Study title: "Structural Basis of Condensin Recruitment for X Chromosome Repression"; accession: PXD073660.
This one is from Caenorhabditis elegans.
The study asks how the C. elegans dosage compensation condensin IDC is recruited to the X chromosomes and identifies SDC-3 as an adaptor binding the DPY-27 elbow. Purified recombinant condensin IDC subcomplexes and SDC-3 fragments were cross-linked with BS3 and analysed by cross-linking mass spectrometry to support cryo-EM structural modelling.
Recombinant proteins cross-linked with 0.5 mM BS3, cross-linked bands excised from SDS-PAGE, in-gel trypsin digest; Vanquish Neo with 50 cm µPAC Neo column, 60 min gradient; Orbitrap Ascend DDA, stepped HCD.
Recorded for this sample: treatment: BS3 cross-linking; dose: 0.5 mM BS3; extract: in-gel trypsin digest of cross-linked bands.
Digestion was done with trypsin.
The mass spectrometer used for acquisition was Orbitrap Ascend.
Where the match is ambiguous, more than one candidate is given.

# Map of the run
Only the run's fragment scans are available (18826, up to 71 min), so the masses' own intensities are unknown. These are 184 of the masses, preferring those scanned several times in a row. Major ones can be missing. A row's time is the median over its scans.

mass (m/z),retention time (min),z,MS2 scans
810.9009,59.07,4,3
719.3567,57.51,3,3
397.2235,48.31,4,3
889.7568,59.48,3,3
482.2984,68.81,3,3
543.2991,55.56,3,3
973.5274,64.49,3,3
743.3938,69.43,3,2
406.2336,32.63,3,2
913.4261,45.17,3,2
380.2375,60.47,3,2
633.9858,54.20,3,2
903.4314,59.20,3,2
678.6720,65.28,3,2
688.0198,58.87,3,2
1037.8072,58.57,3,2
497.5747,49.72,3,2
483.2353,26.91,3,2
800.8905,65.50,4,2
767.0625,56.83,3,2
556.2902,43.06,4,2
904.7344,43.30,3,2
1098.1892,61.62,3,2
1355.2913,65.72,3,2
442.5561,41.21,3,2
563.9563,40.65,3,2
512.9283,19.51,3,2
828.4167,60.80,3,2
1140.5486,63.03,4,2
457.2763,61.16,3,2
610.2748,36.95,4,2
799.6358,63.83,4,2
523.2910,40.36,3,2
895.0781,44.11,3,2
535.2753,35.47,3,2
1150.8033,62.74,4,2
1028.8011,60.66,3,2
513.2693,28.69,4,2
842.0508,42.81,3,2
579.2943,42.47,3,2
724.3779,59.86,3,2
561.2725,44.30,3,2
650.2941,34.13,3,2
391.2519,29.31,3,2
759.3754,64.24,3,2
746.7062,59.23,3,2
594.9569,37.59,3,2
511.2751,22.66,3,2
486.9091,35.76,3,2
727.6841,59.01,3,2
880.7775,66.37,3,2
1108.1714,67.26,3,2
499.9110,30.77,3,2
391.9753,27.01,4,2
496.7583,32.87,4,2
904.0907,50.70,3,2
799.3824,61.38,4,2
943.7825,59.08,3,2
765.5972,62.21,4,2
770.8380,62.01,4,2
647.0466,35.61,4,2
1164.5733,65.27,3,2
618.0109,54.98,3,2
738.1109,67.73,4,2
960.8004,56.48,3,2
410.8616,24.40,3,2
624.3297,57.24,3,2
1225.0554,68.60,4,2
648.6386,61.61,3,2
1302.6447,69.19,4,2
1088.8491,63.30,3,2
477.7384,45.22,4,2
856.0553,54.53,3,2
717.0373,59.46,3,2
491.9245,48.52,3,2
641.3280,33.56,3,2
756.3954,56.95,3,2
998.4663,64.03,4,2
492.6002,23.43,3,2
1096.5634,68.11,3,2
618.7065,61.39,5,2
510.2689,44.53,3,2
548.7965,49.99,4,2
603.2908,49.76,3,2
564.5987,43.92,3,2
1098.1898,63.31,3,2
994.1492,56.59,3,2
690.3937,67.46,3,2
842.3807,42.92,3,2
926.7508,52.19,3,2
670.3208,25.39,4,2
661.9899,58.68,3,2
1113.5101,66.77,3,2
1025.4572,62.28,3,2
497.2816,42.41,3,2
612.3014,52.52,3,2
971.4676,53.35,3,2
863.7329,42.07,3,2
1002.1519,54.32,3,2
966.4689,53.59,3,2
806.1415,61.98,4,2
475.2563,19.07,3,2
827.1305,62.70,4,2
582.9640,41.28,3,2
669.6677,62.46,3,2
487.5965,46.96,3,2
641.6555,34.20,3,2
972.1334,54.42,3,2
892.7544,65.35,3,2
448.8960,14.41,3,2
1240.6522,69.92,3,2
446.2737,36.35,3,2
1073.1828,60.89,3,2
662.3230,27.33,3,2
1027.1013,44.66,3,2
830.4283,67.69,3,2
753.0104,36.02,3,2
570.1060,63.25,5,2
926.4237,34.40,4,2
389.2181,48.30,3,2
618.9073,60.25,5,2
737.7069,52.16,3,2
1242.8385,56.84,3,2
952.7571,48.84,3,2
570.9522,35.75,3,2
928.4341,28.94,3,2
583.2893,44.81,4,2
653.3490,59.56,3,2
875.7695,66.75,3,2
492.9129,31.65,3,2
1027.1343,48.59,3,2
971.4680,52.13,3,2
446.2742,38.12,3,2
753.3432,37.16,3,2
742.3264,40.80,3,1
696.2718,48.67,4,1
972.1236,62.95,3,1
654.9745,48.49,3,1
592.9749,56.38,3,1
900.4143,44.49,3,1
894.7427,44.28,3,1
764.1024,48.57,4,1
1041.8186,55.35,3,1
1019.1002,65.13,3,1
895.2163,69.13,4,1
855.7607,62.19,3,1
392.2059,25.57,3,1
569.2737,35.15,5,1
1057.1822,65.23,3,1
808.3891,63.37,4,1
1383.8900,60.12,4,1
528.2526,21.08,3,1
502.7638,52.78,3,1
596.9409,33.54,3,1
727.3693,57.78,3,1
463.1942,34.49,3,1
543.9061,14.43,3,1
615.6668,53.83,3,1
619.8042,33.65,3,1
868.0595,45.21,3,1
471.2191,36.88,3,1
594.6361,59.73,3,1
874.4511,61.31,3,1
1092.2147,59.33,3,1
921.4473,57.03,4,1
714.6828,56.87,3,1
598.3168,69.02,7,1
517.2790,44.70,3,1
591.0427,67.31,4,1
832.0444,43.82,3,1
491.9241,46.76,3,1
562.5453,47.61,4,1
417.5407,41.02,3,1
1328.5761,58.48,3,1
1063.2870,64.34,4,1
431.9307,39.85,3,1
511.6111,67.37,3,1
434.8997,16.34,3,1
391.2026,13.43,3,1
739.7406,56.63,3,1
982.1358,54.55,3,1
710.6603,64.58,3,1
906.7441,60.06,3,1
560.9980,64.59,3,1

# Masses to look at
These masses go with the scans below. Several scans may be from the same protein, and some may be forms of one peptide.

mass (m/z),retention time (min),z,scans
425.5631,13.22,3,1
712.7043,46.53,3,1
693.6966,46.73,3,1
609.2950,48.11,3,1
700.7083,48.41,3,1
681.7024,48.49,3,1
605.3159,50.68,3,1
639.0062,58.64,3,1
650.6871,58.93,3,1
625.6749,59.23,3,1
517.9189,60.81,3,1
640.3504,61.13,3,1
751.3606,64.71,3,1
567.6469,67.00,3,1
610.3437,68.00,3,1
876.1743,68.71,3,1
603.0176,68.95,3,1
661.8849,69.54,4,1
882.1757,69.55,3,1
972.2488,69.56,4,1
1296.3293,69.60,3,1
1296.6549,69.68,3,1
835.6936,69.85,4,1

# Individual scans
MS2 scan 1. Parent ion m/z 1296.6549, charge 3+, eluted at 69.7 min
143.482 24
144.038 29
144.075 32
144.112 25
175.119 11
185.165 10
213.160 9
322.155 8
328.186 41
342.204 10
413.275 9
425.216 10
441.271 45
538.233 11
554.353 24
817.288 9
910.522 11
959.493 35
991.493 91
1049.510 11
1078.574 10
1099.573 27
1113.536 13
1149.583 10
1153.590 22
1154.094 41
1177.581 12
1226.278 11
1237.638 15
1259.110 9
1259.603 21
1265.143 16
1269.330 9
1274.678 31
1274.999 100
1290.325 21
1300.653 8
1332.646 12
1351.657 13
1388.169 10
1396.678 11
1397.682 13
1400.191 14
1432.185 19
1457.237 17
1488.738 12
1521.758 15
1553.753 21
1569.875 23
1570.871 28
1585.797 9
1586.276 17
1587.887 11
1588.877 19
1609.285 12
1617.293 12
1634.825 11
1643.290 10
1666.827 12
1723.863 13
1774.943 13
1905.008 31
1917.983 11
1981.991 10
Likeliest peptide: VIDLIVQELAQFYKEDPNALFTLFNDRIEEM[Oxidation]R with an M+2 precursor - 90%
Protein: Condensin complex subunit capg-1 (capg-1, G5EFJ4)
Peaks accounted for:
m/z 175.119: y1
m/z 185.165: a2
m/z 213.160: b2
m/z 322.155: y2
m/z 328.186: b3
m/z 342.204: internal IDL
m/z 413.275: a4
m/z 425.216: y6++
m/z 441.271: b4
m/z 554.353: b5
m/z 910.522: b8
m/z 959.493: y16-CH4SO++
m/z 991.493: y16++
m/z 1113.536: y18++
m/z 1177.581: y19++
m/z 1259.110: y20++
m/z 1259.603: y20++ iso1
m/z 1274.678: b22++
m/z 1290.325: parent-NH3+++
m/z 1300.653: y21-CH4SO++
m/z 1332.646: y21++
m/z 1388.169: y22-NH3++
m/z 1396.678: y22++
m/z 1400.191: y23-CH4SO++
m/z 1432.185: y23++
m/z 1488.738: y24++
m/z 1617.293: y26++
m/z 1634.825: y27-CH4SO++
m/z 1666.827: y27++
m/z 1905.008: b16
m/z 1917.983: y16-CH4SO
m/z 1981.991: y16

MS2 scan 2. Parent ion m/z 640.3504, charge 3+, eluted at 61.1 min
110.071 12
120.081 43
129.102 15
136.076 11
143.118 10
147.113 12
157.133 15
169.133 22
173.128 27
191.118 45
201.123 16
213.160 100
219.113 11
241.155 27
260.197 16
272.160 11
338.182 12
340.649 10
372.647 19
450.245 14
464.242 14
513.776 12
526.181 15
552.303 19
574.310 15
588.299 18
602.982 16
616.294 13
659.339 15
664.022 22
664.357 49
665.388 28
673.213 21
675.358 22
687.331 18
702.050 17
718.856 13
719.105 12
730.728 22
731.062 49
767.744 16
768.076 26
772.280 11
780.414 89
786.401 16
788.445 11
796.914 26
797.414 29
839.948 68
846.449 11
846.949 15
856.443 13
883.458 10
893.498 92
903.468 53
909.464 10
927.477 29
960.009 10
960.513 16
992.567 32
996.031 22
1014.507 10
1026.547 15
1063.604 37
Likeliest peptide: [Delta:H(2)C(2)]-TISDKDGIAVIDLYELK - 30%; alternatively anything else - 70%
Protein: Condensin complex subunit capg-1 (capg-1, G5EFJ4), if the peptide is right
Peaks accounted for:
m/z 129.102: y1-H2O
m/z 136.076: imm(Y)
m/z 147.113: y1
m/z 173.128: internal IS-CO
m/z 201.123: internal IS
m/z 213.160: a2
m/z 241.155: b2
m/z 260.197: y2
m/z 464.242: b9++
m/z 513.776: b10++
m/z 552.303: y4
m/z 665.388: y5
m/z 780.414: y6
m/z 839.948: y15++
m/z 856.443: b8
m/z 893.498: y7
m/z 909.464: b9-H2O
m/z 927.477: b9
m/z 992.567: y8
m/z 1026.547: b10
m/z 1063.604: y9

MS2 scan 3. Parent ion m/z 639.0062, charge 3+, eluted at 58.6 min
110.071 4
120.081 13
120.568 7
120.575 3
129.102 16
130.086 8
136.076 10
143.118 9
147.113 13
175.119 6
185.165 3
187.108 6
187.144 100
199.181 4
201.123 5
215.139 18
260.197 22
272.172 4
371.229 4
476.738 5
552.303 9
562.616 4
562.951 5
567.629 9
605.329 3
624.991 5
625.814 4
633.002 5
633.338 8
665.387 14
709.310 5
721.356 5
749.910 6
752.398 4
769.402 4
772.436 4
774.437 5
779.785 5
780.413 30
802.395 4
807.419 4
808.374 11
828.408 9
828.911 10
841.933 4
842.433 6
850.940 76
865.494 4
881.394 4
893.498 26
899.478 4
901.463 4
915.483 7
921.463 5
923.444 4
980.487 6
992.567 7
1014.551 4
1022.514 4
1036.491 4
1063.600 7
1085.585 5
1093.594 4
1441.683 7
Likeliest peptide: TISDKDGIAVIDLYELK and a sodium ion in place of a proton (+21.982 Da), position not fixed by the fragments - 90%
Protein: Condensin complex subunit capg-1 (capg-1, G5EFJ4)
Peaks accounted for:
m/z 129.102: y1-H2O
m/z 130.086: y1-NH3
m/z 136.076: imm(Y)
m/z 147.113: y1
m/z 187.144: a2
m/z 201.123: internal IS
m/z 215.139: b2
m/z 260.197: y2
m/z 371.229: y3-H2O
m/z 552.303: y4
m/z 567.629: y15+++
m/z 625.814: b12++
m/z 633.002: parent-H2O+++
m/z 633.338: parent-H2O+++ iso1
m/z 665.387: y5
m/z 749.910: y13++
m/z 802.395: y6
m/z 807.419: y14++
m/z 828.408: b15++
m/z 828.911: b15++ iso1
m/z 841.933: y15-H2O++
m/z 842.433: y15-NH3++
m/z 850.940: y15++
m/z 901.463: b9
m/z 915.483: y7
m/z 1014.551: y8
m/z 1085.585: y9

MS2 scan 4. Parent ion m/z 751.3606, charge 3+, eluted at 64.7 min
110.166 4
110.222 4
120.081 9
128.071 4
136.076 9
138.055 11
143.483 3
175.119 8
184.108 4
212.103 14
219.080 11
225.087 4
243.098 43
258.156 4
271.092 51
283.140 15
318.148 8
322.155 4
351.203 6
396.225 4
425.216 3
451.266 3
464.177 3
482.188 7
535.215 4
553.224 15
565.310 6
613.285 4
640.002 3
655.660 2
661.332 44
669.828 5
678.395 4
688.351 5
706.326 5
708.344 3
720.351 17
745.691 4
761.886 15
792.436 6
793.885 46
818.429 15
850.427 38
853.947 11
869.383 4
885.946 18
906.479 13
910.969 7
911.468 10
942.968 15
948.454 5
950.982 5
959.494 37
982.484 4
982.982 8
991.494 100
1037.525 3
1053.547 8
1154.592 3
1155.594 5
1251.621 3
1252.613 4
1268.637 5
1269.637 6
Likeliest peptide: [Delta:H(2)C(2)]-EDPNALFTLFNDRIEEM[Oxidation]R - 85%; alternatively anything else - 15%
Protein: Condensin complex subunit capg-1 (capg-1, G5EFJ4)
Peaks accounted for:
m/z 120.081: imm(F)
m/z 128.071: a1
m/z 175.119: y1
m/z 184.108: internal PN-CO
m/z 212.103: internal PN
m/z 243.098: a2
m/z 258.156: y2-CH4SO
m/z 271.092: b2
m/z 283.140: internal PNA
m/z 322.155: y2
m/z 396.225: internal PNAL
m/z 425.216: y6++
m/z 464.177: b4-H2O
m/z 482.188: b4
m/z 535.215: b5-H2O
m/z 553.224: b5
m/z 613.285: y9++
m/z 661.332: y16+++
m/z 669.828: y10++
m/z 688.351: y11-CH4SO++
m/z 720.351: y11++
m/z 745.691: parent-NH3+++
m/z 761.886: y12-CH4SO++
m/z 793.885: y12++
m/z 818.429: y13-CH4SO++
m/z 850.427: y13++
m/z 853.947: y14-CH4SO++
m/z 885.946: y14++
m/z 910.969: y15-CH4SO++
m/z 911.468: y15-CH4SO++ iso1
m/z 942.968: y15++
m/z 959.494: y16-CH4SO++
m/z 982.484: y16-H2O++
m/z 982.982: y16-NH3++
m/z 991.494: y16++

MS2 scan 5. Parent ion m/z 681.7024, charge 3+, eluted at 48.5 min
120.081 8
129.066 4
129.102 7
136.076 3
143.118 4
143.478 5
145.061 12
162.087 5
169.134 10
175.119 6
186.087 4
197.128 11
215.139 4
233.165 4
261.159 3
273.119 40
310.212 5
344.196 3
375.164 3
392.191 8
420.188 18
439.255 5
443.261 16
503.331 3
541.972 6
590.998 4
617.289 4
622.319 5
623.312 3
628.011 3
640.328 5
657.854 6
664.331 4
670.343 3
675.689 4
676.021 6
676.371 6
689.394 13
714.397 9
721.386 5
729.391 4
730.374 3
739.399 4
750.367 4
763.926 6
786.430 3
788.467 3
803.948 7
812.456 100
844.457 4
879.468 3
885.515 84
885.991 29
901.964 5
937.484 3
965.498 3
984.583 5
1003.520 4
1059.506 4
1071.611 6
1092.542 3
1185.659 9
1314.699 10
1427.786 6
Likeliest peptide: SGQFPVIENSVPVGETKVR - 99%
Protein: Condensin complex subunit capg-1 (capg-1, G5EFJ4)
Peaks accounted for:
m/z 120.081: imm(F)
m/z 145.061: b2
m/z 169.134: internal PV-CO
m/z 175.119: y1
m/z 186.087: internal GQ
m/z 197.128: internal PV
m/z 273.119: b3
m/z 310.212: internal PVI
m/z 344.196: internal FPV
m/z 392.191: a4
m/z 420.188: b4
m/z 439.255: internal PVIE
m/z 443.261: y8++
m/z 503.331: y4
m/z 590.998: y16+++
m/z 640.328: internal PVIENS
m/z 657.854: y12++
m/z 676.021: parent-NH3+++
m/z 689.394: y6
m/z 714.397: y13++
m/z 729.391: b7
m/z 763.926: y14++
m/z 788.467: y7
m/z 803.948: y15-NH3++
m/z 812.456: y15++
m/z 885.515: y8
m/z 885.991: y16++
m/z 984.583: y9
m/z 1059.506: b10
m/z 1071.611: y10
m/z 1185.659: y11
m/z 1314.699: y12
m/z 1427.786: y13

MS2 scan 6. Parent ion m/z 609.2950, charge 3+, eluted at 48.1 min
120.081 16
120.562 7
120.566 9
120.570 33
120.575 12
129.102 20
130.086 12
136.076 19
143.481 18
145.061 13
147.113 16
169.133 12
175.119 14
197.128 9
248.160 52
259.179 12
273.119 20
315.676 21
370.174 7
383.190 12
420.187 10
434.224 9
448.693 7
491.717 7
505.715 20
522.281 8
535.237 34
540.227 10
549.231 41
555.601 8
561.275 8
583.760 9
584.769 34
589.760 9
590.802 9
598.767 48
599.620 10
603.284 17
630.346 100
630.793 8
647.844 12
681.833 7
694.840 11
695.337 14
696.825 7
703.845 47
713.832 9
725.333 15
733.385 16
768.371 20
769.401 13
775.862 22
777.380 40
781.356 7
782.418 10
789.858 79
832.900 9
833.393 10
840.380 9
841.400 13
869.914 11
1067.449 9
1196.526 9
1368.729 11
Compared with scan 5, this peptide measures about 217.22 Da lighter. The peaks in common include scan 5's b2, b3 and b4. Moved by the same mass, divided by the ion's charge: that scan's y15++ to 703.845 (y13++ here), y16++ to 777.380 (y14++ here).
Likeliest peptide: SGQFPVIENSVPVGETK with a potassium ion in place of a proton (+37.956 Da); the site is not settled - 90%
Protein: Condensin complex subunit capg-1 (capg-1, G5EFJ4)
Peaks accounted for:
m/z 120.081: imm(F)
m/z 129.102: y1-H2O
m/z 130.086: y1-NH3
m/z 145.061: b2
m/z 147.113: y1
m/z 248.160: y2
m/z 273.119: b3
m/z 315.676: y6++
m/z 383.190: internal PVGE
m/z 420.187: b4
m/z 434.224: y4
m/z 561.275: y15+++
m/z 603.284: parent-H2O+++
m/z 630.346: y6
m/z 694.840: y13-H2O++
m/z 695.337: y13-NH3++
m/z 703.845: y13++
m/z 768.371: y14-H2O++
m/z 777.380: y14++
m/z 832.900: y15-NH3++
m/z 869.914: y16++
m/z 1196.526: b11

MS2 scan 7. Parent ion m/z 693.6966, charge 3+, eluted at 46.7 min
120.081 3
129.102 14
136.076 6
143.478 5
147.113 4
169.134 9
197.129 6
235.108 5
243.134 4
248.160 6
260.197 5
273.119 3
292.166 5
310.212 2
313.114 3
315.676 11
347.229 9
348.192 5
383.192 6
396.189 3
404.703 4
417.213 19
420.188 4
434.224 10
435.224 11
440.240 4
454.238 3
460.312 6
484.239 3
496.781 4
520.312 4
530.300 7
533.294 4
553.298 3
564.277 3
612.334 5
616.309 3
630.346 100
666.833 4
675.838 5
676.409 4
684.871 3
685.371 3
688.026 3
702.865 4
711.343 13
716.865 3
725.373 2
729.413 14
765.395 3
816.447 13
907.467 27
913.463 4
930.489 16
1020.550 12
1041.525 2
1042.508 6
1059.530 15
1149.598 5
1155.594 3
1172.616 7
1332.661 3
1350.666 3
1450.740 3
Relative to scan 6, the neutral mass is about 253.20 Da heavier. Recurring here: scan 6's y1, y2, y4, y6 and y6++.
Likeliest peptide: YKSGQFPVIENSVPVGETK - 99%
Protein: Condensin complex subunit capg-1 (capg-1, G5EFJ4)
Peaks accounted for:
m/z 120.081: imm(F)
m/z 129.102: y1-H2O
m/z 136.076: imm(Y)
m/z 147.113: y1
m/z 169.134: internal PV-CO
m/z 197.129: internal PV
m/z 243.134: internal IE
m/z 248.160: y2
m/z 273.119: internal SGQ
m/z 292.166: b2
m/z 310.212: internal PVI
m/z 315.676: y6++
m/z 383.192: internal PVGE
m/z 396.189: b7-NH3++
m/z 404.703: b7++
m/z 420.188: internal SGQF
m/z 434.224: y4
m/z 454.238: b8++
m/z 484.239: internal PVGET
m/z 533.294: y5
m/z 553.298: internal PVIEN
m/z 564.277: b5
m/z 612.334: y6-H2O
m/z 630.346: y6
m/z 666.833: b12-H2O++
m/z 675.838: b12++
m/z 684.871: y13++
m/z 685.371: y13++ iso1
m/z 688.026: parent-NH3+++
m/z 711.343: b6
m/z 716.865: b13-NH3++
m/z 725.373: b13++
m/z 729.413: y7
m/z 816.447: y8
m/z 907.467: b8
m/z 913.463: y9-NH3
m/z 930.489: y9
m/z 1020.550: b9
m/z 1041.525: y10-H2O
m/z 1042.508: y10-NH3
m/z 1059.530: y10
m/z 1149.598: b10
m/z 1155.594: y11-NH3
m/z 1172.616: y11
m/z 1332.661: b12-H2O
m/z 1350.666: b12

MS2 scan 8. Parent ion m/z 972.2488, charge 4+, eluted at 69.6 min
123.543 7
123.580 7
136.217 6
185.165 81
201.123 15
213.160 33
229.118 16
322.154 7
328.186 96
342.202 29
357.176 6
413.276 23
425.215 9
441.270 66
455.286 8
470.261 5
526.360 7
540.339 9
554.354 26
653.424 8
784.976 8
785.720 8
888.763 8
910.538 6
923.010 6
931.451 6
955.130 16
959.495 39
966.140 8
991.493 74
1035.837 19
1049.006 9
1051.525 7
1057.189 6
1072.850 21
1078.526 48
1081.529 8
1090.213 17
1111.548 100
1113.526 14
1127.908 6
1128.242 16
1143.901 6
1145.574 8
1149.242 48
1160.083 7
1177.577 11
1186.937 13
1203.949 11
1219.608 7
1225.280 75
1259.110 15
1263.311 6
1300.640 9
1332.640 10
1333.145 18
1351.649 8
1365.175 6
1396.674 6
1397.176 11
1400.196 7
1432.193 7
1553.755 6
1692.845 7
Compared with scan 4, this peptide measures about 1633.91 Da heavier. Shared peaks include that scan's y2, y6++ and y16++.
Likeliest peptide: VIDLIVQELAQFYKEDPNALFTLFNDRIEEM[Oxidation]R - 99%
Protein: Condensin complex subunit capg-1 (capg-1, G5EFJ4)
Peaks accounted for:
m/z 185.165: a2
m/z 201.123: internal ID-CO
m/z 213.160: b2
m/z 229.118: internal ID
m/z 322.154: y2
m/z 328.186: b3
m/z 342.202: internal IDL
m/z 357.176: internal VQE
m/z 413.276: a4
m/z 425.215: y6++
m/z 441.270: b4
m/z 455.286: internal IDLI
m/z 470.261: internal IVQE
m/z 526.360: a5
m/z 554.354: b5
m/z 653.424: b6
m/z 888.763: y21+++
m/z 931.451: y22+++
m/z 955.130: y23+++
m/z 959.495: y16-CH4SO++
m/z 991.493: y16++
m/z 1035.837: y25+++
m/z 1049.006: y17++
m/z 1078.526: y26+++
m/z 1081.529: y18-CH4SO++
m/z 1111.548: y27+++
m/z 1113.526: y18++
m/z 1145.574: y19-CH4SO++
m/z 1149.242: y28+++
m/z 1177.577: y19++
m/z 1186.937: y29+++
m/z 1225.280: y30+++
m/z 1259.110: y20++
m/z 1300.640: y21-CH4SO++
m/z 1332.640: y21++
m/z 1333.145: y21++ iso1
m/z 1396.674: y22++
m/z 1397.176: y22++ iso1
m/z 1400.196: y23-CH4SO++
m/z 1432.193: y23++

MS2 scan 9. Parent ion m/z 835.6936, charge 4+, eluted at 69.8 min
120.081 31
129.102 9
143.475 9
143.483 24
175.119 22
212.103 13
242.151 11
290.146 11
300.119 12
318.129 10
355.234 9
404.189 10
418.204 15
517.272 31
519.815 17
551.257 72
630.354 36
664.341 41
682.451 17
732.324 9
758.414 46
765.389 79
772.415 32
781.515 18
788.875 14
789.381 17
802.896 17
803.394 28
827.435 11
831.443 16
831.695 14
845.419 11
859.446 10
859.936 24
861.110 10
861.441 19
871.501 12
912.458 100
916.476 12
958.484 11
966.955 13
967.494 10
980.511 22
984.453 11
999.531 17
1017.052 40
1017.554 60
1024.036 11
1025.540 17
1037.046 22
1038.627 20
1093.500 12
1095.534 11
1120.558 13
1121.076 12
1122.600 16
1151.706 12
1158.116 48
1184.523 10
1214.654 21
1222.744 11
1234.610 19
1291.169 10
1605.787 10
Likeliest peptide: KVIDLIVQELAQFYKEDPNALFTLFNDR - 99%
Protein: Condensin complex subunit capg-1 (capg-1, G5EFJ4)
Peaks accounted for:
m/z 120.081: imm(F)
m/z 175.119: y1
m/z 212.103: internal PN
m/z 290.146: y2
m/z 404.189: y3
m/z 519.815: b9++
m/z 551.257: y4
m/z 664.341: y5
m/z 682.451: b6
m/z 765.389: y6
m/z 772.415: b20+++
m/z 781.515: b7
m/z 831.443: parent-NH3++++
m/z 831.695: parent-NH3++++ iso1
m/z 912.458: y7
m/z 1017.052: b17++
m/z 1017.554: b26+++
m/z 1025.540: y8
m/z 1038.627: b9
m/z 1122.600: b19++
m/z 1151.706: b10
m/z 1158.116: b20++
m/z 1214.654: b21++
m/z 1222.744: b11

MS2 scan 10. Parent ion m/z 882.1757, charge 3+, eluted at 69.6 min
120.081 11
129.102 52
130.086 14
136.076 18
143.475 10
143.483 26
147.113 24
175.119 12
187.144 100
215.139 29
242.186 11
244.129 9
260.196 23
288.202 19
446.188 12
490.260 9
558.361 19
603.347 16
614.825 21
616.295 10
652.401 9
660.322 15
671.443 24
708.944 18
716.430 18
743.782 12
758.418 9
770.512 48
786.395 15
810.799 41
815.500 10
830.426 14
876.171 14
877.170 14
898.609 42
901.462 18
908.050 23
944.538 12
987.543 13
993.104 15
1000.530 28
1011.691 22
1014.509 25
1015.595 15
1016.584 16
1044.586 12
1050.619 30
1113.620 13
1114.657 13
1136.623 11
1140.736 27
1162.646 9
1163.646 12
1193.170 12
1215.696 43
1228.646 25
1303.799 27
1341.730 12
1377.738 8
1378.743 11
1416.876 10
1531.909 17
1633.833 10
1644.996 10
Relative to scan 3, the neutral mass is about 729.51 Da heavier. The peaks in common include that scan's b2, b9, y1 and y2. Moved by the same mass, divided by the ion's charge: that scan's b15++ to 1193.170 (b22++ here), y6 to 1531.909 (y13 here), y7 to 1644.996 (y14 here), y13++ to 1114.657 (y20++ here), y15++ to 1215.696 (y22++ here).
Likeliest peptide: TISDKDGIAVIDLYELKVLNALLK - 99%
Protein: Condensin complex subunit capg-1 (capg-1, G5EFJ4)
Peaks accounted for:
m/z 129.102: y1-H2O
m/z 130.086: y1-NH3
m/z 136.076: imm(Y)
m/z 147.113: y1
m/z 187.144: y3++
m/z 215.139: b2
m/z 242.186: y2-H2O
m/z 244.129: internal DK
m/z 260.196: y2
m/z 446.188: internal SDKD
m/z 558.361: y5
m/z 614.825: b12++
m/z 652.401: y11++
m/z 660.322: b6
m/z 671.443: y6
m/z 708.944: y12++
m/z 770.512: y7
m/z 810.799: y22+++
m/z 830.426: b8
m/z 876.171: parent-H2O+++
m/z 898.609: y8
m/z 901.462: b9
m/z 908.050: y16++
m/z 987.543: b18++
m/z 993.104: y18++
m/z 1000.530: b10
m/z 1011.691: y9
m/z 1050.619: y19++
m/z 1113.620: b11
m/z 1114.657: y20++
m/z 1136.623: b21++
m/z 1140.736: y10
m/z 1193.170: b22++
m/z 1215.696: y22++
m/z 1228.646: b12
m/z 1303.799: y11
m/z 1341.730: b13
m/z 1416.876: y12
m/z 1531.909: y13
m/z 1633.833: b15
m/z 1644.996: y14

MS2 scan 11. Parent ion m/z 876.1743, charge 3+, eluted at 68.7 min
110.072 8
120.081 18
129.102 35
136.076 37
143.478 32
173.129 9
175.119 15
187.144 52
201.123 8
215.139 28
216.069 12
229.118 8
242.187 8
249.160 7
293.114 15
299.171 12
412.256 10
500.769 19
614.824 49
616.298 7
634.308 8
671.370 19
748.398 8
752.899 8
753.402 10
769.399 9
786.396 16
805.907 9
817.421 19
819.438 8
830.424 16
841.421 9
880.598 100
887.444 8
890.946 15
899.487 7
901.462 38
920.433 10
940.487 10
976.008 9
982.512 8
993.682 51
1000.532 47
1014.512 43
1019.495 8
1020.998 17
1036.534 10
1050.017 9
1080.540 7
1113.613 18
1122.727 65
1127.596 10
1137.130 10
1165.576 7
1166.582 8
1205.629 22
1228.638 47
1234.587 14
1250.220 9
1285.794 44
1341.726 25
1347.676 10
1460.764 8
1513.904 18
Likeliest peptide: no confident match

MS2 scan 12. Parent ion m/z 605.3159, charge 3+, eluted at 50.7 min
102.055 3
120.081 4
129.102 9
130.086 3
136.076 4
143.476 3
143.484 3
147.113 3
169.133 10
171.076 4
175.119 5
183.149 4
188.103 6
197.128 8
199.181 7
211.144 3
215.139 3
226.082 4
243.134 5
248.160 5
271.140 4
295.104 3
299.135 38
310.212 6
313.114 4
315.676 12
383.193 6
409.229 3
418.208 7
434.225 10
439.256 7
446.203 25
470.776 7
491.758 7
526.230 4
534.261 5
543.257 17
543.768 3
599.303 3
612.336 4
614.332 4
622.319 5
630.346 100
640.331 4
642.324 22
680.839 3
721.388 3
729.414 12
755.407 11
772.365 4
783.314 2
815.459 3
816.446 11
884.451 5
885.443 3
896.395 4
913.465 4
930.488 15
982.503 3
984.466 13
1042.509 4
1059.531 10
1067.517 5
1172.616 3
Against scan 6, the neutral mass is about 11.94 Da lighter. Recurring here: scan 6's y1, y2, y4, y6 and y6++.
Likeliest peptide: [Delta:H(2)C(2)]-SGQFPVIENSVPVGETK - 90%
Protein: Condensin complex subunit capg-1 (capg-1, G5EFJ4)
Peaks accounted for:
m/z 102.055: imm(E)
m/z 120.081: imm(F)
m/z 129.102: y1-H2O
m/z 130.086: y1-NH3
m/z 147.113: y1
m/z 169.133: internal PV-CO
m/z 171.076: b2
m/z 197.128: internal PV
m/z 215.139: internal IE-CO
m/z 243.134: internal IE
m/z 248.160: y2
m/z 271.140: a3
m/z 299.135: b3
m/z 310.212: internal PVI
m/z 315.676: y6++
m/z 383.193: internal PVGE
m/z 418.208: a4
m/z 434.225: y4
m/z 439.256: internal PVIE
m/z 446.203: b4
m/z 526.230: b5-NH3
m/z 543.257: b5
m/z 612.336: y6-H2O
m/z 614.332: a6
m/z 630.346: y6
m/z 640.331: internal PVIENS
m/z 642.324: b6
m/z 729.414: y7
m/z 755.407: b7
m/z 816.446: y8
m/z 884.451: b8
m/z 913.465: y9-NH3
m/z 930.488: y9
m/z 1042.509: y10-NH3
m/z 1059.531: y10
m/z 1067.517: b10-H2O
m/z 1172.616: y11

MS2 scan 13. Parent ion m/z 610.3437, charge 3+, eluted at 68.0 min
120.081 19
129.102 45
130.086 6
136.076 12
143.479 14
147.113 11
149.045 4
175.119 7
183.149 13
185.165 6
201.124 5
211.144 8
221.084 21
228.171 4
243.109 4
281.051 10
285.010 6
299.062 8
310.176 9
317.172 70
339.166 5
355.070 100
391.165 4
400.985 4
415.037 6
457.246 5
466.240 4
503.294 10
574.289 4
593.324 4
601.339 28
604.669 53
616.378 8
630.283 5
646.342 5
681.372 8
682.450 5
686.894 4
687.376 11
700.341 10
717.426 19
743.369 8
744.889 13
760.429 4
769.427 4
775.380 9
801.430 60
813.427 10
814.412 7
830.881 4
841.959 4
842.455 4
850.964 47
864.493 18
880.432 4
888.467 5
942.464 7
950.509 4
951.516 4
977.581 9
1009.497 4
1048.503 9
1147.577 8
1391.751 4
Likeliest peptide: KVIDLIVQELAQFYK with a sodium ion in place of a proton (+21.982 Da); the site is not settled - 90%
Protein: Condensin complex subunit capg-1 (capg-1, G5EFJ4)
Peaks accounted for:
m/z 120.081: imm(F)
m/z 129.102: y1-H2O
m/z 130.086: y1-NH3
m/z 136.076: imm(Y)
m/z 147.113: y1
m/z 211.144: b2-NH3
m/z 228.171: b2
m/z 310.176: y2
m/z 457.246: y3
m/z 574.289: y9++
m/z 604.669: parent-NH3+++
m/z 682.450: b6
m/z 686.894: b12++
m/z 687.376: y11++
m/z 744.889: y12++
m/z 760.429: b13++
m/z 769.427: y6
m/z 801.430: y13++
m/z 841.959: b14++
m/z 842.455: y14-NH3++
m/z 850.964: y14++
m/z 1048.503: y8
m/z 1147.577: y9

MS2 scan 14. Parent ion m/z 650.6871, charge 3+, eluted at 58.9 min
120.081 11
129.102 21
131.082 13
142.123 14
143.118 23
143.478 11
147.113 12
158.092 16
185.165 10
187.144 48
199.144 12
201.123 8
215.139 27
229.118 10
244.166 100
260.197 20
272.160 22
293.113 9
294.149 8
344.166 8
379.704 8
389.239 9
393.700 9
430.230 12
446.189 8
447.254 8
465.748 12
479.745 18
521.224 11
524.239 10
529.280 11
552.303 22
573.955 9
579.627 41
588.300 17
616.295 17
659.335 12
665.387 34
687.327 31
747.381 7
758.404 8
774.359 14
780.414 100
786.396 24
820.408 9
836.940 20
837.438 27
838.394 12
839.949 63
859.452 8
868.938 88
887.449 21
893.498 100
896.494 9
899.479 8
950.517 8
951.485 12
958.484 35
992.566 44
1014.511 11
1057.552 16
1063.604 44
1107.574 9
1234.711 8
Likeliest peptide: [Carbamidomethyl]-TISDKDGIAVIDLYELK - 30%; alternatively TISDK[Carbamidomethyl]DGIAVIDLYELK - 5%; alternatively anything else - 65%
Too few site-determining ions to place the modification firmly.
Protein: Condensin complex subunit capg-1 (capg-1, G5EFJ4), if the peptide is right
Fragments explained for the leading candidate:
m/z 129.102: y1-H2O
m/z 131.082: a1
m/z 147.113: y1
m/z 201.123: internal IS
m/z 229.118: internal ID
m/z 244.166: a2
m/z 260.197: y2
m/z 272.160: b2
m/z 293.113: internal YE
m/z 389.239: y3
m/z 446.189: internal SDKD
m/z 447.254: y7++
m/z 479.745: b9++
m/z 521.224: internal DLYE
m/z 529.280: b10++
m/z 552.303: y4
m/z 665.387: y5
m/z 774.359: b7
m/z 780.414: y6
m/z 839.949: y15++
m/z 859.452: a8
m/z 887.449: b8
m/z 893.498: y7
m/z 896.494: y16++
m/z 958.484: b9
m/z 992.566: y8
m/z 1057.552: b10
m/z 1063.604: y9

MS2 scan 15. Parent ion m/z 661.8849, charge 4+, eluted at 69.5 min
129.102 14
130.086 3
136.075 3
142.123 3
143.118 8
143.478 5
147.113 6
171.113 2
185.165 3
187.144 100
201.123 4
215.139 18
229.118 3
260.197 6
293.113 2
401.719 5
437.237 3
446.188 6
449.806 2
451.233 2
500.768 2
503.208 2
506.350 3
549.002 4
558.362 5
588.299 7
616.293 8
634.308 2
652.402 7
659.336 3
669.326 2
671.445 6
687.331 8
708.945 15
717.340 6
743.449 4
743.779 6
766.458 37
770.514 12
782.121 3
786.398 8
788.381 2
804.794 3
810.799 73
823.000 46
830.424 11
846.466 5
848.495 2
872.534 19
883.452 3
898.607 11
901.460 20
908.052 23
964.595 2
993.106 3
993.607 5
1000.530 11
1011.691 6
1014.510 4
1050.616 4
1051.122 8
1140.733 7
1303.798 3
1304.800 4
Same neutral mass as scan 10, at another charge and at about the same time. Recurring here: that scan's y10, y11, y11++, y12++, y16++, y18++, y19++ and y22+++.
Likeliest peptide: TISDKDGIAVIDLYELKVLNALLK - 99%
Protein: Condensin complex subunit capg-1 (capg-1, G5EFJ4)
Peaks accounted for:
m/z 129.102: y1-H2O
m/z 130.086: y1-NH3
m/z 136.075: imm(Y)
m/z 143.118: internal GI-CO
m/z 147.113: y1
m/z 171.113: internal GI
m/z 187.144: y3++
m/z 201.123: internal IS
m/z 215.139: b2
m/z 229.118: internal ID
m/z 260.197: y2
m/z 293.113: internal YE
m/z 446.188: internal SDKD
m/z 449.806: y8++
m/z 451.233: b9++
m/z 500.768: b10++
m/z 506.350: y9++
m/z 549.002: y14+++
m/z 558.362: y5
m/z 652.402: y11++
m/z 671.445: y6
m/z 708.945: y12++
m/z 717.340: b7
m/z 743.449: y20+++
m/z 743.779: y20+++ iso1
m/z 766.458: y13++
m/z 770.514: y7
m/z 810.799: y22+++
m/z 823.000: y14++
m/z 830.424: b8
m/z 848.495: y23+++
m/z 872.534: y15++
m/z 883.452: b9-H2O
m/z 898.607: y8
m/z 901.460: b9
m/z 908.052: y16++
m/z 964.595: y17++
m/z 993.106: y18++
m/z 993.607: y18++ iso1
m/z 1000.530: b10
m/z 1011.691: y9
m/z 1050.616: y19++
m/z 1051.122: y19++ iso1
m/z 1140.733: y10
m/z 1303.798: y11
m/z 1304.800: y11 iso1

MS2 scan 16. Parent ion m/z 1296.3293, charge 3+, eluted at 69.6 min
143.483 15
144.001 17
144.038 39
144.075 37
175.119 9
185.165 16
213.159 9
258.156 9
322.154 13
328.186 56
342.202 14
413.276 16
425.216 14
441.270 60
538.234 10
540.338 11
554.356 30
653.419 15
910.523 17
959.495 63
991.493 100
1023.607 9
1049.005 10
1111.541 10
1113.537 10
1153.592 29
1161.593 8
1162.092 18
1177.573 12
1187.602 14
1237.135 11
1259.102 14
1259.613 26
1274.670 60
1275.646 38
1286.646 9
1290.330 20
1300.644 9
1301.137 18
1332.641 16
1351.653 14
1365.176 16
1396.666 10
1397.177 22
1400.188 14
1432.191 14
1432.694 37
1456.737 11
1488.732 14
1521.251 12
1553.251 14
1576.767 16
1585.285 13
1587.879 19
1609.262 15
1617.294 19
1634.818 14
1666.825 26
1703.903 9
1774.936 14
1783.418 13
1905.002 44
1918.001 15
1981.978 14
Likeliest peptide: VIDLIVQELAQFYKEDPNALFTLFNDRIEEM[Oxidation]R with an M+1 precursor - 99%
Protein: Condensin complex subunit capg-1 (capg-1, G5EFJ4)
Peaks accounted for:
m/z 175.119: y1
m/z 185.165: a2
m/z 213.159: b2
m/z 258.156: y2-CH4SO
m/z 322.154: y2
m/z 328.186: b3
m/z 342.202: internal IDL
m/z 413.276: a4
m/z 425.216: y6++
m/z 441.270: b4
m/z 554.356: b5
m/z 653.419: b6
m/z 910.523: b8
m/z 959.495: y16-CH4SO++
m/z 991.493: y16++
m/z 1023.607: b9
m/z 1049.005: y17++
m/z 1113.537: y18++
m/z 1177.573: y19++
m/z 1259.102: y20++
m/z 1259.613: y20++ iso1
m/z 1274.670: b22++
m/z 1290.330: parent-NH3+++
m/z 1300.644: y21-CH4SO++
m/z 1301.137: y21-CH4SO++ iso1
m/z 1332.641: y21++
m/z 1396.666: y22++
m/z 1397.177: y22++ iso1
m/z 1400.188: y23-CH4SO++
m/z 1432.191: y23++
m/z 1432.694: y23++ iso1
m/z 1456.737: y24-CH4SO++
m/z 1488.732: y24++
m/z 1521.251: y25-CH4SO++
m/z 1553.251: y25++
m/z 1585.285: y26-CH4SO++
m/z 1617.294: y26++
m/z 1634.818: y27-CH4SO++
m/z 1666.825: y27++
m/z 1905.002: b16
m/z 1981.978: y16

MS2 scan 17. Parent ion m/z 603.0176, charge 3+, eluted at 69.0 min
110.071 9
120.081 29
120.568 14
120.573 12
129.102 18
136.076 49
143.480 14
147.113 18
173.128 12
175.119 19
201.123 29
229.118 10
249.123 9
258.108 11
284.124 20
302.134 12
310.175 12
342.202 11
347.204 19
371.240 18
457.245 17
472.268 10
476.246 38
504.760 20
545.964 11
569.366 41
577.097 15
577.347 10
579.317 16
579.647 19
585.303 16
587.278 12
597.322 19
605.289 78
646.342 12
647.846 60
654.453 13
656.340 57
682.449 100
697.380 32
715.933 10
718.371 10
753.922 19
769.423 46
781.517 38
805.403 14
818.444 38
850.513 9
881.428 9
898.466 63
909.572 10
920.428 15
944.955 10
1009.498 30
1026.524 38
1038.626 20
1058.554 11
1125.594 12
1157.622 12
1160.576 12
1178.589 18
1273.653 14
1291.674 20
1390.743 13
Compared with scan 13, this peptide measures about 21.98 Da lighter. Shared peaks include that scan's b6, y1, y2, y3 and y6. Shifted by that mass: that scan's y8 to 1026.524, y9 to 1125.594.
Likeliest peptide: KVIDLIVQELAQFYK - 99%
Protein: Condensin complex subunit capg-1 (capg-1, G5EFJ4)
Peaks accounted for:
m/z 120.081: imm(F)
m/z 129.102: y1-H2O
m/z 136.076: imm(Y)
m/z 147.113: y1
m/z 201.123: internal ID-CO
m/z 229.118: internal ID
m/z 258.108: internal QE
m/z 310.175: y2
m/z 342.202: internal IDL
m/z 457.245: y3
m/z 504.760: y8-H2O++
m/z 569.366: b5
m/z 585.303: y4
m/z 654.453: a6
m/z 656.340: y5
m/z 682.449: b6
m/z 769.423: y6
m/z 781.517: b7
m/z 898.466: y7
m/z 909.572: b8
m/z 1009.498: y8-NH3
m/z 1026.524: y8
m/z 1038.626: b9
m/z 1125.594: y9

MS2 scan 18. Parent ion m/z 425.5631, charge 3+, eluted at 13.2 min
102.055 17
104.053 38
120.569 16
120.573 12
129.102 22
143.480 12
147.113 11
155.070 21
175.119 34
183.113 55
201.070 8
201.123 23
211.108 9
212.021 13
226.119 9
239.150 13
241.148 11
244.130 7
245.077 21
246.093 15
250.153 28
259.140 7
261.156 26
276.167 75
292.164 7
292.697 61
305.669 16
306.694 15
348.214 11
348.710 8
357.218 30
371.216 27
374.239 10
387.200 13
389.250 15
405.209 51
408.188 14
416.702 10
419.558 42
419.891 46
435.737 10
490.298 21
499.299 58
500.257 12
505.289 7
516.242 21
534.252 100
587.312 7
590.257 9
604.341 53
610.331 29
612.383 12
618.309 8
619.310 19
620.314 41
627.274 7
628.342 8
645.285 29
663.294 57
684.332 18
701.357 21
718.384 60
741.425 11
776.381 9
Likeliest peptide: VRKDLEEETR - 99%
Protein: Condensin complex subunit capg-1 (capg-1, G5EFJ4)
Peaks accounted for:
m/z 102.055: imm(E)
m/z 175.119: y1
m/z 239.150: b2-NH3
m/z 241.148: b4-H2O++
m/z 244.130: internal KD
m/z 250.153: b4++
m/z 259.140: y2-NH3
m/z 276.167: y2
m/z 306.694: b5++
m/z 371.216: b6++
m/z 387.200: y3-H2O
m/z 405.209: y3
m/z 419.558: parent-H2O+++
m/z 419.891: parent-H2O+++ iso1
m/z 435.737: b7++
m/z 499.299: b4
m/z 500.257: b8++
m/z 516.242: y4-H2O
m/z 534.252: y4
m/z 612.383: b5
m/z 645.285: y5-H2O
m/z 663.294: y5
m/z 741.425: b6
m/z 776.381: y6

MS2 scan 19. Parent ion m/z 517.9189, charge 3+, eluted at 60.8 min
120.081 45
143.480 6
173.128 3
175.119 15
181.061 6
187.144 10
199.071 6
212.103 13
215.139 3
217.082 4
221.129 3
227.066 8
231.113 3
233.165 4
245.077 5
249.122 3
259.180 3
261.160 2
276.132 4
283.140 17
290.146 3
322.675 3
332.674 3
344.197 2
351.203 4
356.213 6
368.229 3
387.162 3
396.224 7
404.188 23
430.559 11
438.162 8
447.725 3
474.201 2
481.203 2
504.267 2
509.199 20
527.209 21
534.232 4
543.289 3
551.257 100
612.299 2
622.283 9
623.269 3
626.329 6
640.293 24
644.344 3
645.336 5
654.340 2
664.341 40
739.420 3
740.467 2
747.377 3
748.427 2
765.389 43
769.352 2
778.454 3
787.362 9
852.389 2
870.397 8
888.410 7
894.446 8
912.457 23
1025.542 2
Compared with scan 9, the neutral mass is about 1788.01 Da lighter. Shared peaks include scan 9's y1, y2, y3, y4, y5, y6, y7 and y8.
Likeliest peptide: EDPNALFTLFNDR - 99%
Protein: Condensin complex subunit capg-1 (capg-1, G5EFJ4)
Peaks accounted for:
m/z 120.081: imm(F)
m/z 175.119: y1
m/z 187.144: internal TL-CO
m/z 212.103: internal PN
m/z 215.139: internal TL
m/z 217.082: a2
m/z 221.129: internal FT-CO
m/z 227.066: b2-H2O
m/z 231.113: internal FT-H2O
m/z 233.165: internal LF-CO
m/z 245.077: b2
m/z 249.122: internal FT
m/z 261.160: internal LF
m/z 276.132: y4++
m/z 283.140: internal PNA
m/z 290.146: y2
m/z 332.674: y5++
m/z 387.162: y3-NH3
m/z 396.224: internal PNAL
m/z 404.188: y3
m/z 438.162: b4-H2O
m/z 447.725: y7-H2O++
m/z 504.267: y8-H2O++
m/z 509.199: b5-H2O
m/z 527.209: b5
m/z 534.232: y4-NH3
m/z 543.289: internal PNALF
m/z 551.257: y4
m/z 612.299: a6
m/z 622.283: b6-H2O
m/z 623.269: b6-NH3
m/z 640.293: b6
m/z 644.344: internal PNALFT
m/z 645.336: y11-H2O++
m/z 654.340: y11++
m/z 664.341: y5
m/z 747.377: y6-H2O
m/z 765.389: y6
m/z 769.352: b7-H2O
m/z 787.362: b7
m/z 870.397: b8-H2O
m/z 888.410: b8
m/z 894.446: y7-H2O
m/z 912.457: y7
m/z 1025.542: y8

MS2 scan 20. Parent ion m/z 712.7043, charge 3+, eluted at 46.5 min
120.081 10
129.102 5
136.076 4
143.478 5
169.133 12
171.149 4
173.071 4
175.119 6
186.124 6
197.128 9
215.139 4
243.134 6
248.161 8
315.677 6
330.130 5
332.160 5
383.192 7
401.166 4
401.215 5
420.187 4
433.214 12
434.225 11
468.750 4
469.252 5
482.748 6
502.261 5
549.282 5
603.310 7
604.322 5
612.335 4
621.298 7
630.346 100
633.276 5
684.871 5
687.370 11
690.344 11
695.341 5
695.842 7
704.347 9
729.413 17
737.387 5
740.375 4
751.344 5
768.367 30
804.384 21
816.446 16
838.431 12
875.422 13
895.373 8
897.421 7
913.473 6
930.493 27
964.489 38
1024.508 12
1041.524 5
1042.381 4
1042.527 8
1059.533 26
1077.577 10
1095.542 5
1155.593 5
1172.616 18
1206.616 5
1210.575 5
Compared with scan 7, this peptide measures about 57.02 Da heavier. Recurring here: scan 7's y6, y6++, y7, y8, y9, y10, y11 and y13++. Moved by the same mass, divided by the ion's charge: scan 7's b5 to 621.298, b6 to 768.367, b7++ to 433.214, b8 to 964.489, b8++ to 482.748.
Likeliest peptide: YK[Carbamidomethyl]SGQFPVIENSVPVGETK - 55%; alternatively [Carbamidomethyl]-YKSGQFPVIENSVPVGETK - 15%; alternatively anything else - 30%
Too few site-determining ions to place the modification firmly.
Protein: Condensin complex subunit capg-1 (capg-1, G5EFJ4), if the peptide is right
Fragments explained for the leading candidate:
m/z 120.081: imm(F)
m/z 129.102: y1-H2O
m/z 136.076: imm(Y)
m/z 169.133: internal PV-CO
m/z 197.128: internal PV
m/z 215.139: internal IE-CO
m/z 243.134: internal IE
m/z 248.161: y2
m/z 315.677: y6++
m/z 332.160: b2-NH3
m/z 383.192: internal PVGE
m/z 420.187: internal SGQF
m/z 433.214: b7++
m/z 434.225: y4
m/z 482.748: b8++
m/z 612.335: y6-H2O
m/z 621.298: b5
m/z 630.346: y6
m/z 684.871: y13++
m/z 695.341: b12-H2O++
m/z 695.842: b12-NH3++
m/z 704.347: b12++
m/z 729.413: y7
m/z 740.375: a6
m/z 751.344: b6-NH3
m/z 768.367: b6
m/z 816.446: y8
m/z 930.493: y9
m/z 964.489: b8
m/z 1041.524: y10-H2O
m/z 1059.533: y10
m/z 1077.577: b9
m/z 1155.593: y11-NH3
m/z 1172.616: y11
m/z 1206.616: b10

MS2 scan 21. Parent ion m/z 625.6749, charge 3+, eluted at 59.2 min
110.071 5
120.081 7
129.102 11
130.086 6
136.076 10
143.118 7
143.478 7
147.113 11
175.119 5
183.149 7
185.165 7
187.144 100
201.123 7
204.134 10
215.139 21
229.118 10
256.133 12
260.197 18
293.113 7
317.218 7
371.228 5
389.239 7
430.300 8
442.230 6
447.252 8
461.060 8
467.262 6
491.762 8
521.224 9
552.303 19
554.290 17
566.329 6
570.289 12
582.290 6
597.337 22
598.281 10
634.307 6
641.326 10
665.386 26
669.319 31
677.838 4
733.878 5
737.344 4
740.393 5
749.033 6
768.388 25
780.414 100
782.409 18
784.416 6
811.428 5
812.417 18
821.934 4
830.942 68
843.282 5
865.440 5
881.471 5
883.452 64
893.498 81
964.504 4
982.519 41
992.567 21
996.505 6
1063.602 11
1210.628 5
Likeliest peptide: TIS[Dehydrated]DKDGIAVIDLYELK - 30%; alternatively TISDKD[Dehydrated]GIAVIDLYELK - 30%; alternatively TISD[Dehydrated]KDGIAVIDLYELK - 30%
Too few site-determining ions to place the modification firmly.
Protein: Condensin complex subunit capg-1 (capg-1, G5EFJ4)
Fragments explained for the leading candidate:
m/z 129.102: y1-H2O
m/z 130.086: y1-NH3
m/z 136.076: imm(Y)
m/z 147.113: y1
m/z 187.144: a2
m/z 201.123: internal ID-CO
m/z 215.139: b2
m/z 229.118: internal ID
m/z 260.197: y2
m/z 293.113: internal YE
m/z 371.228: y3-H2O
m/z 389.239: y3
m/z 442.230: b9++
m/z 447.252: y7++
m/z 491.762: b10++
m/z 521.224: internal DLYE
m/z 552.303: y4
m/z 665.386: y5
m/z 780.414: y6
m/z 784.416: a8
m/z 812.417: b8
m/z 821.934: y15-H2O++
m/z 830.942: y15++
m/z 865.440: b9-H2O
m/z 883.452: b9
m/z 893.498: y7
m/z 964.504: b10-H2O
m/z 982.519: b10
m/z 992.567: y8
m/z 1063.602: y9
m/z 1210.628: b12

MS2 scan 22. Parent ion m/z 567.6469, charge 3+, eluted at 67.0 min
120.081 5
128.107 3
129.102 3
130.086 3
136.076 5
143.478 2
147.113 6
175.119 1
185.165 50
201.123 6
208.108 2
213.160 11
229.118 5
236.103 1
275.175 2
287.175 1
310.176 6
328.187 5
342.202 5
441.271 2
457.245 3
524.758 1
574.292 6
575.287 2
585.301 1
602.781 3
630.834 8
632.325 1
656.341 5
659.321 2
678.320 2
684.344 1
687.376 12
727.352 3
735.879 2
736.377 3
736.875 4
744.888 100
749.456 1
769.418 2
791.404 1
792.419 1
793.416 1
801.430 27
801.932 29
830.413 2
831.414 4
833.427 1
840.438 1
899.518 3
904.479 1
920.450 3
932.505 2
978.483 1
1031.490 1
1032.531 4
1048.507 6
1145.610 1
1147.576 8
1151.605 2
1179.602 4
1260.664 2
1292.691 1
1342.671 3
Relative to scan 13, this peptide measures about 128.09 Da lighter. Shared peaks include that scan's y3, y6, y8, y9, y9++, y11++, y12++ and y13++.
Likeliest peptide: VIDLIVQELAQFYK with a sodium ion in place of a proton (+21.982 Da); the site is not settled - 90%
Protein: Condensin complex subunit capg-1 (capg-1, G5EFJ4)
Peaks accounted for:
m/z 120.081: imm(F)
m/z 129.102: y1-H2O
m/z 130.086: y1-NH3
m/z 136.076: imm(Y)
m/z 147.113: y1
m/z 185.165: a2
m/z 201.123: internal ID-CO
m/z 213.160: b2
m/z 229.118: internal ID
m/z 310.176: y2
m/z 328.187: b3
m/z 342.202: internal IDL
m/z 441.271: b4
m/z 457.245: y3
m/z 524.758: y8++
m/z 574.292: y9++
m/z 585.301: y4
m/z 630.834: y10++
m/z 656.341: y5
m/z 687.376: y11++
m/z 735.879: y12-H2O++
m/z 736.377: y12-NH3++
m/z 736.875: y12-NH3++ iso1
m/z 744.888: y12++
m/z 769.418: y6
m/z 792.419: y13-H2O++
m/z 801.430: y13++
m/z 801.932: y13++ iso1
m/z 920.450: y7
m/z 932.505: b8
m/z 1031.490: y8-NH3
m/z 1048.507: y8
m/z 1147.576: y9
m/z 1260.664: y10

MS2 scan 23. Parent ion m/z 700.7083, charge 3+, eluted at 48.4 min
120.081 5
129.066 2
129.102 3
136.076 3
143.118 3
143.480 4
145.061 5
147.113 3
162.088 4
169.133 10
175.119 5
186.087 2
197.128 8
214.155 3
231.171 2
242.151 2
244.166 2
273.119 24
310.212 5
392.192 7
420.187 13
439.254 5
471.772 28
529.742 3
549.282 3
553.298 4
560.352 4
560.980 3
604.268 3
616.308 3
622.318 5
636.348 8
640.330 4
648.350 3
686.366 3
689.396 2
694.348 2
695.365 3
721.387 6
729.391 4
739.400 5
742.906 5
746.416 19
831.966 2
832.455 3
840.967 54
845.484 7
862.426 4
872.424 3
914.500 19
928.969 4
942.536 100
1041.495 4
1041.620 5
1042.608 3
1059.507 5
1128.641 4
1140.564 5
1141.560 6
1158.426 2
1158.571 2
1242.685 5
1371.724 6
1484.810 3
Compared with scan 5, this peptide measures about 57.02 Da heavier. The peaks in common include that scan's b2, b3, b4, b7, b10 and y1. Shifted by that mass, divided by the ion's charge: that scan's y4 to 560.352, y6 to 746.416, y7 to 845.484, y8 to 942.536, y8++ to 471.772.
Likeliest peptide: SGQFPVIENSVPVGETK[Carbamidomethyl]VR - 70%; alternatively anything else - 30%
Protein: Condensin complex subunit capg-1 (capg-1, G5EFJ4), if the peptide is right
Peaks accounted for:
m/z 120.081: imm(F)
m/z 145.061: b2
m/z 169.133: internal PV-CO
m/z 175.119: y1
m/z 186.087: internal GQ
m/z 197.128: internal PV
m/z 273.119: b3
m/z 310.212: internal PVI
m/z 392.192: a4
m/z 420.187: b4
m/z 439.254: internal PVIE
m/z 471.772: y8++
m/z 553.298: internal PVIEN
m/z 560.352: y4
m/z 616.308: b6
m/z 640.330: internal PVIENS
m/z 686.366: y12++
m/z 689.396: y5
m/z 729.391: b7
m/z 742.906: y13++
m/z 746.416: y6
m/z 831.966: y15-H2O++
m/z 832.455: y15-NH3++
m/z 840.967: y15++
m/z 845.484: y7
m/z 914.500: y16++
m/z 942.536: y8
m/z 1041.495: b10-H2O
m/z 1059.507: b10
m/z 1128.641: y10
m/z 1140.564: b11-H2O
m/z 1141.560: b11-NH3
m/z 1158.571: b11
m/z 1242.685: y11
m/z 1371.724: y12
m/z 1484.810: y13

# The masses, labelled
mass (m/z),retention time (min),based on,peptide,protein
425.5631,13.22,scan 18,VRKDLEEETR,capg-1
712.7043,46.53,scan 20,YK[Carbamidomethyl]SGQFPVIENSVPVGETK (uncertain),"capg-1, if the peptide is right"
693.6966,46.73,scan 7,YKSGQFPVIENSVPVGETK,capg-1
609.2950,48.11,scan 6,"SGQFPVIENSVPVGETK, carrying a potassium ion in place of a proton (+37.956 Da) at an undetermined site",capg-1
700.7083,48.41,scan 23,SGQFPVIENSVPVGETK[Carbamidomethyl]VR (uncertain),"capg-1, if the peptide is right"
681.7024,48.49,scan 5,SGQFPVIENSVPVGETKVR,capg-1
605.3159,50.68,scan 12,[Delta:H(2)C(2)]-SGQFPVIENSVPVGETK,capg-1
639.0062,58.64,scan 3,"TISDKDGIAVIDLYELK, carrying a sodium ion in place of a proton (+21.982 Da) at an undetermined site",capg-1
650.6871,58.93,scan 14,[Carbamidomethyl]-TISDKDGIAVIDLYELK (only a guess),"capg-1, if the peptide is right"
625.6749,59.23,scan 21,TIS[Dehydrated]DKDGIAVIDLYELK (site uncertain),capg-1
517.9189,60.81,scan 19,EDPNALFTLFNDR,capg-1
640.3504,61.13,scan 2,[Delta:H(2)C(2)]-TISDKDGIAVIDLYELK (only a guess),"capg-1, if the peptide is right"
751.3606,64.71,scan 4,[Delta:H(2)C(2)]-EDPNALFTLFNDRIEEM[Oxidation]R,capg-1
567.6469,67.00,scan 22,VIDLIVQELAQFYK with a sodium ion in place of a proton (+21.982 Da); the site is not settled,capg-1
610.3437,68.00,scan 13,KVIDLIVQELAQFYK with a sodium ion in place of a proton (+21.982 Da); the site is not settled,capg-1
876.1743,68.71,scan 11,unknown,-
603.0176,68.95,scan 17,KVIDLIVQELAQFYK,capg-1
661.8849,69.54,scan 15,TISDKDGIAVIDLYELKVLNALLK,capg-1
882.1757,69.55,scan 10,TISDKDGIAVIDLYELKVLNALLK,capg-1
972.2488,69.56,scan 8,VIDLIVQELAQFYKEDPNALFTLFNDRIEEM[Oxidation]R,capg-1
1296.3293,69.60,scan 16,VIDLIVQELAQFYKEDPNALFTLFNDRIEEM[Oxidation]R with an M+1 precursor,capg-1
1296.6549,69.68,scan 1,VIDLIVQELAQFYKEDPNALFTLFNDRIEEM[Oxidation]R with an M+2 precursor,capg-1
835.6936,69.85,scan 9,KVIDLIVQELAQFYKEDPNALFTLFNDR,capg-1

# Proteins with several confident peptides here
- Scans 1, 3, 4, 5, 6, 7, 8, 9, 10, 12, 13, 15, 16, 17, 18, 19, 21 and 22: 12 peptides of Condensin complex subunit capg-1 (capg-1, G5EFJ4). These scans cover residues 611-643, 646-674 and 680-703 of its 1153 residues. Scans 2, 14, 20 and 23 may belong here too.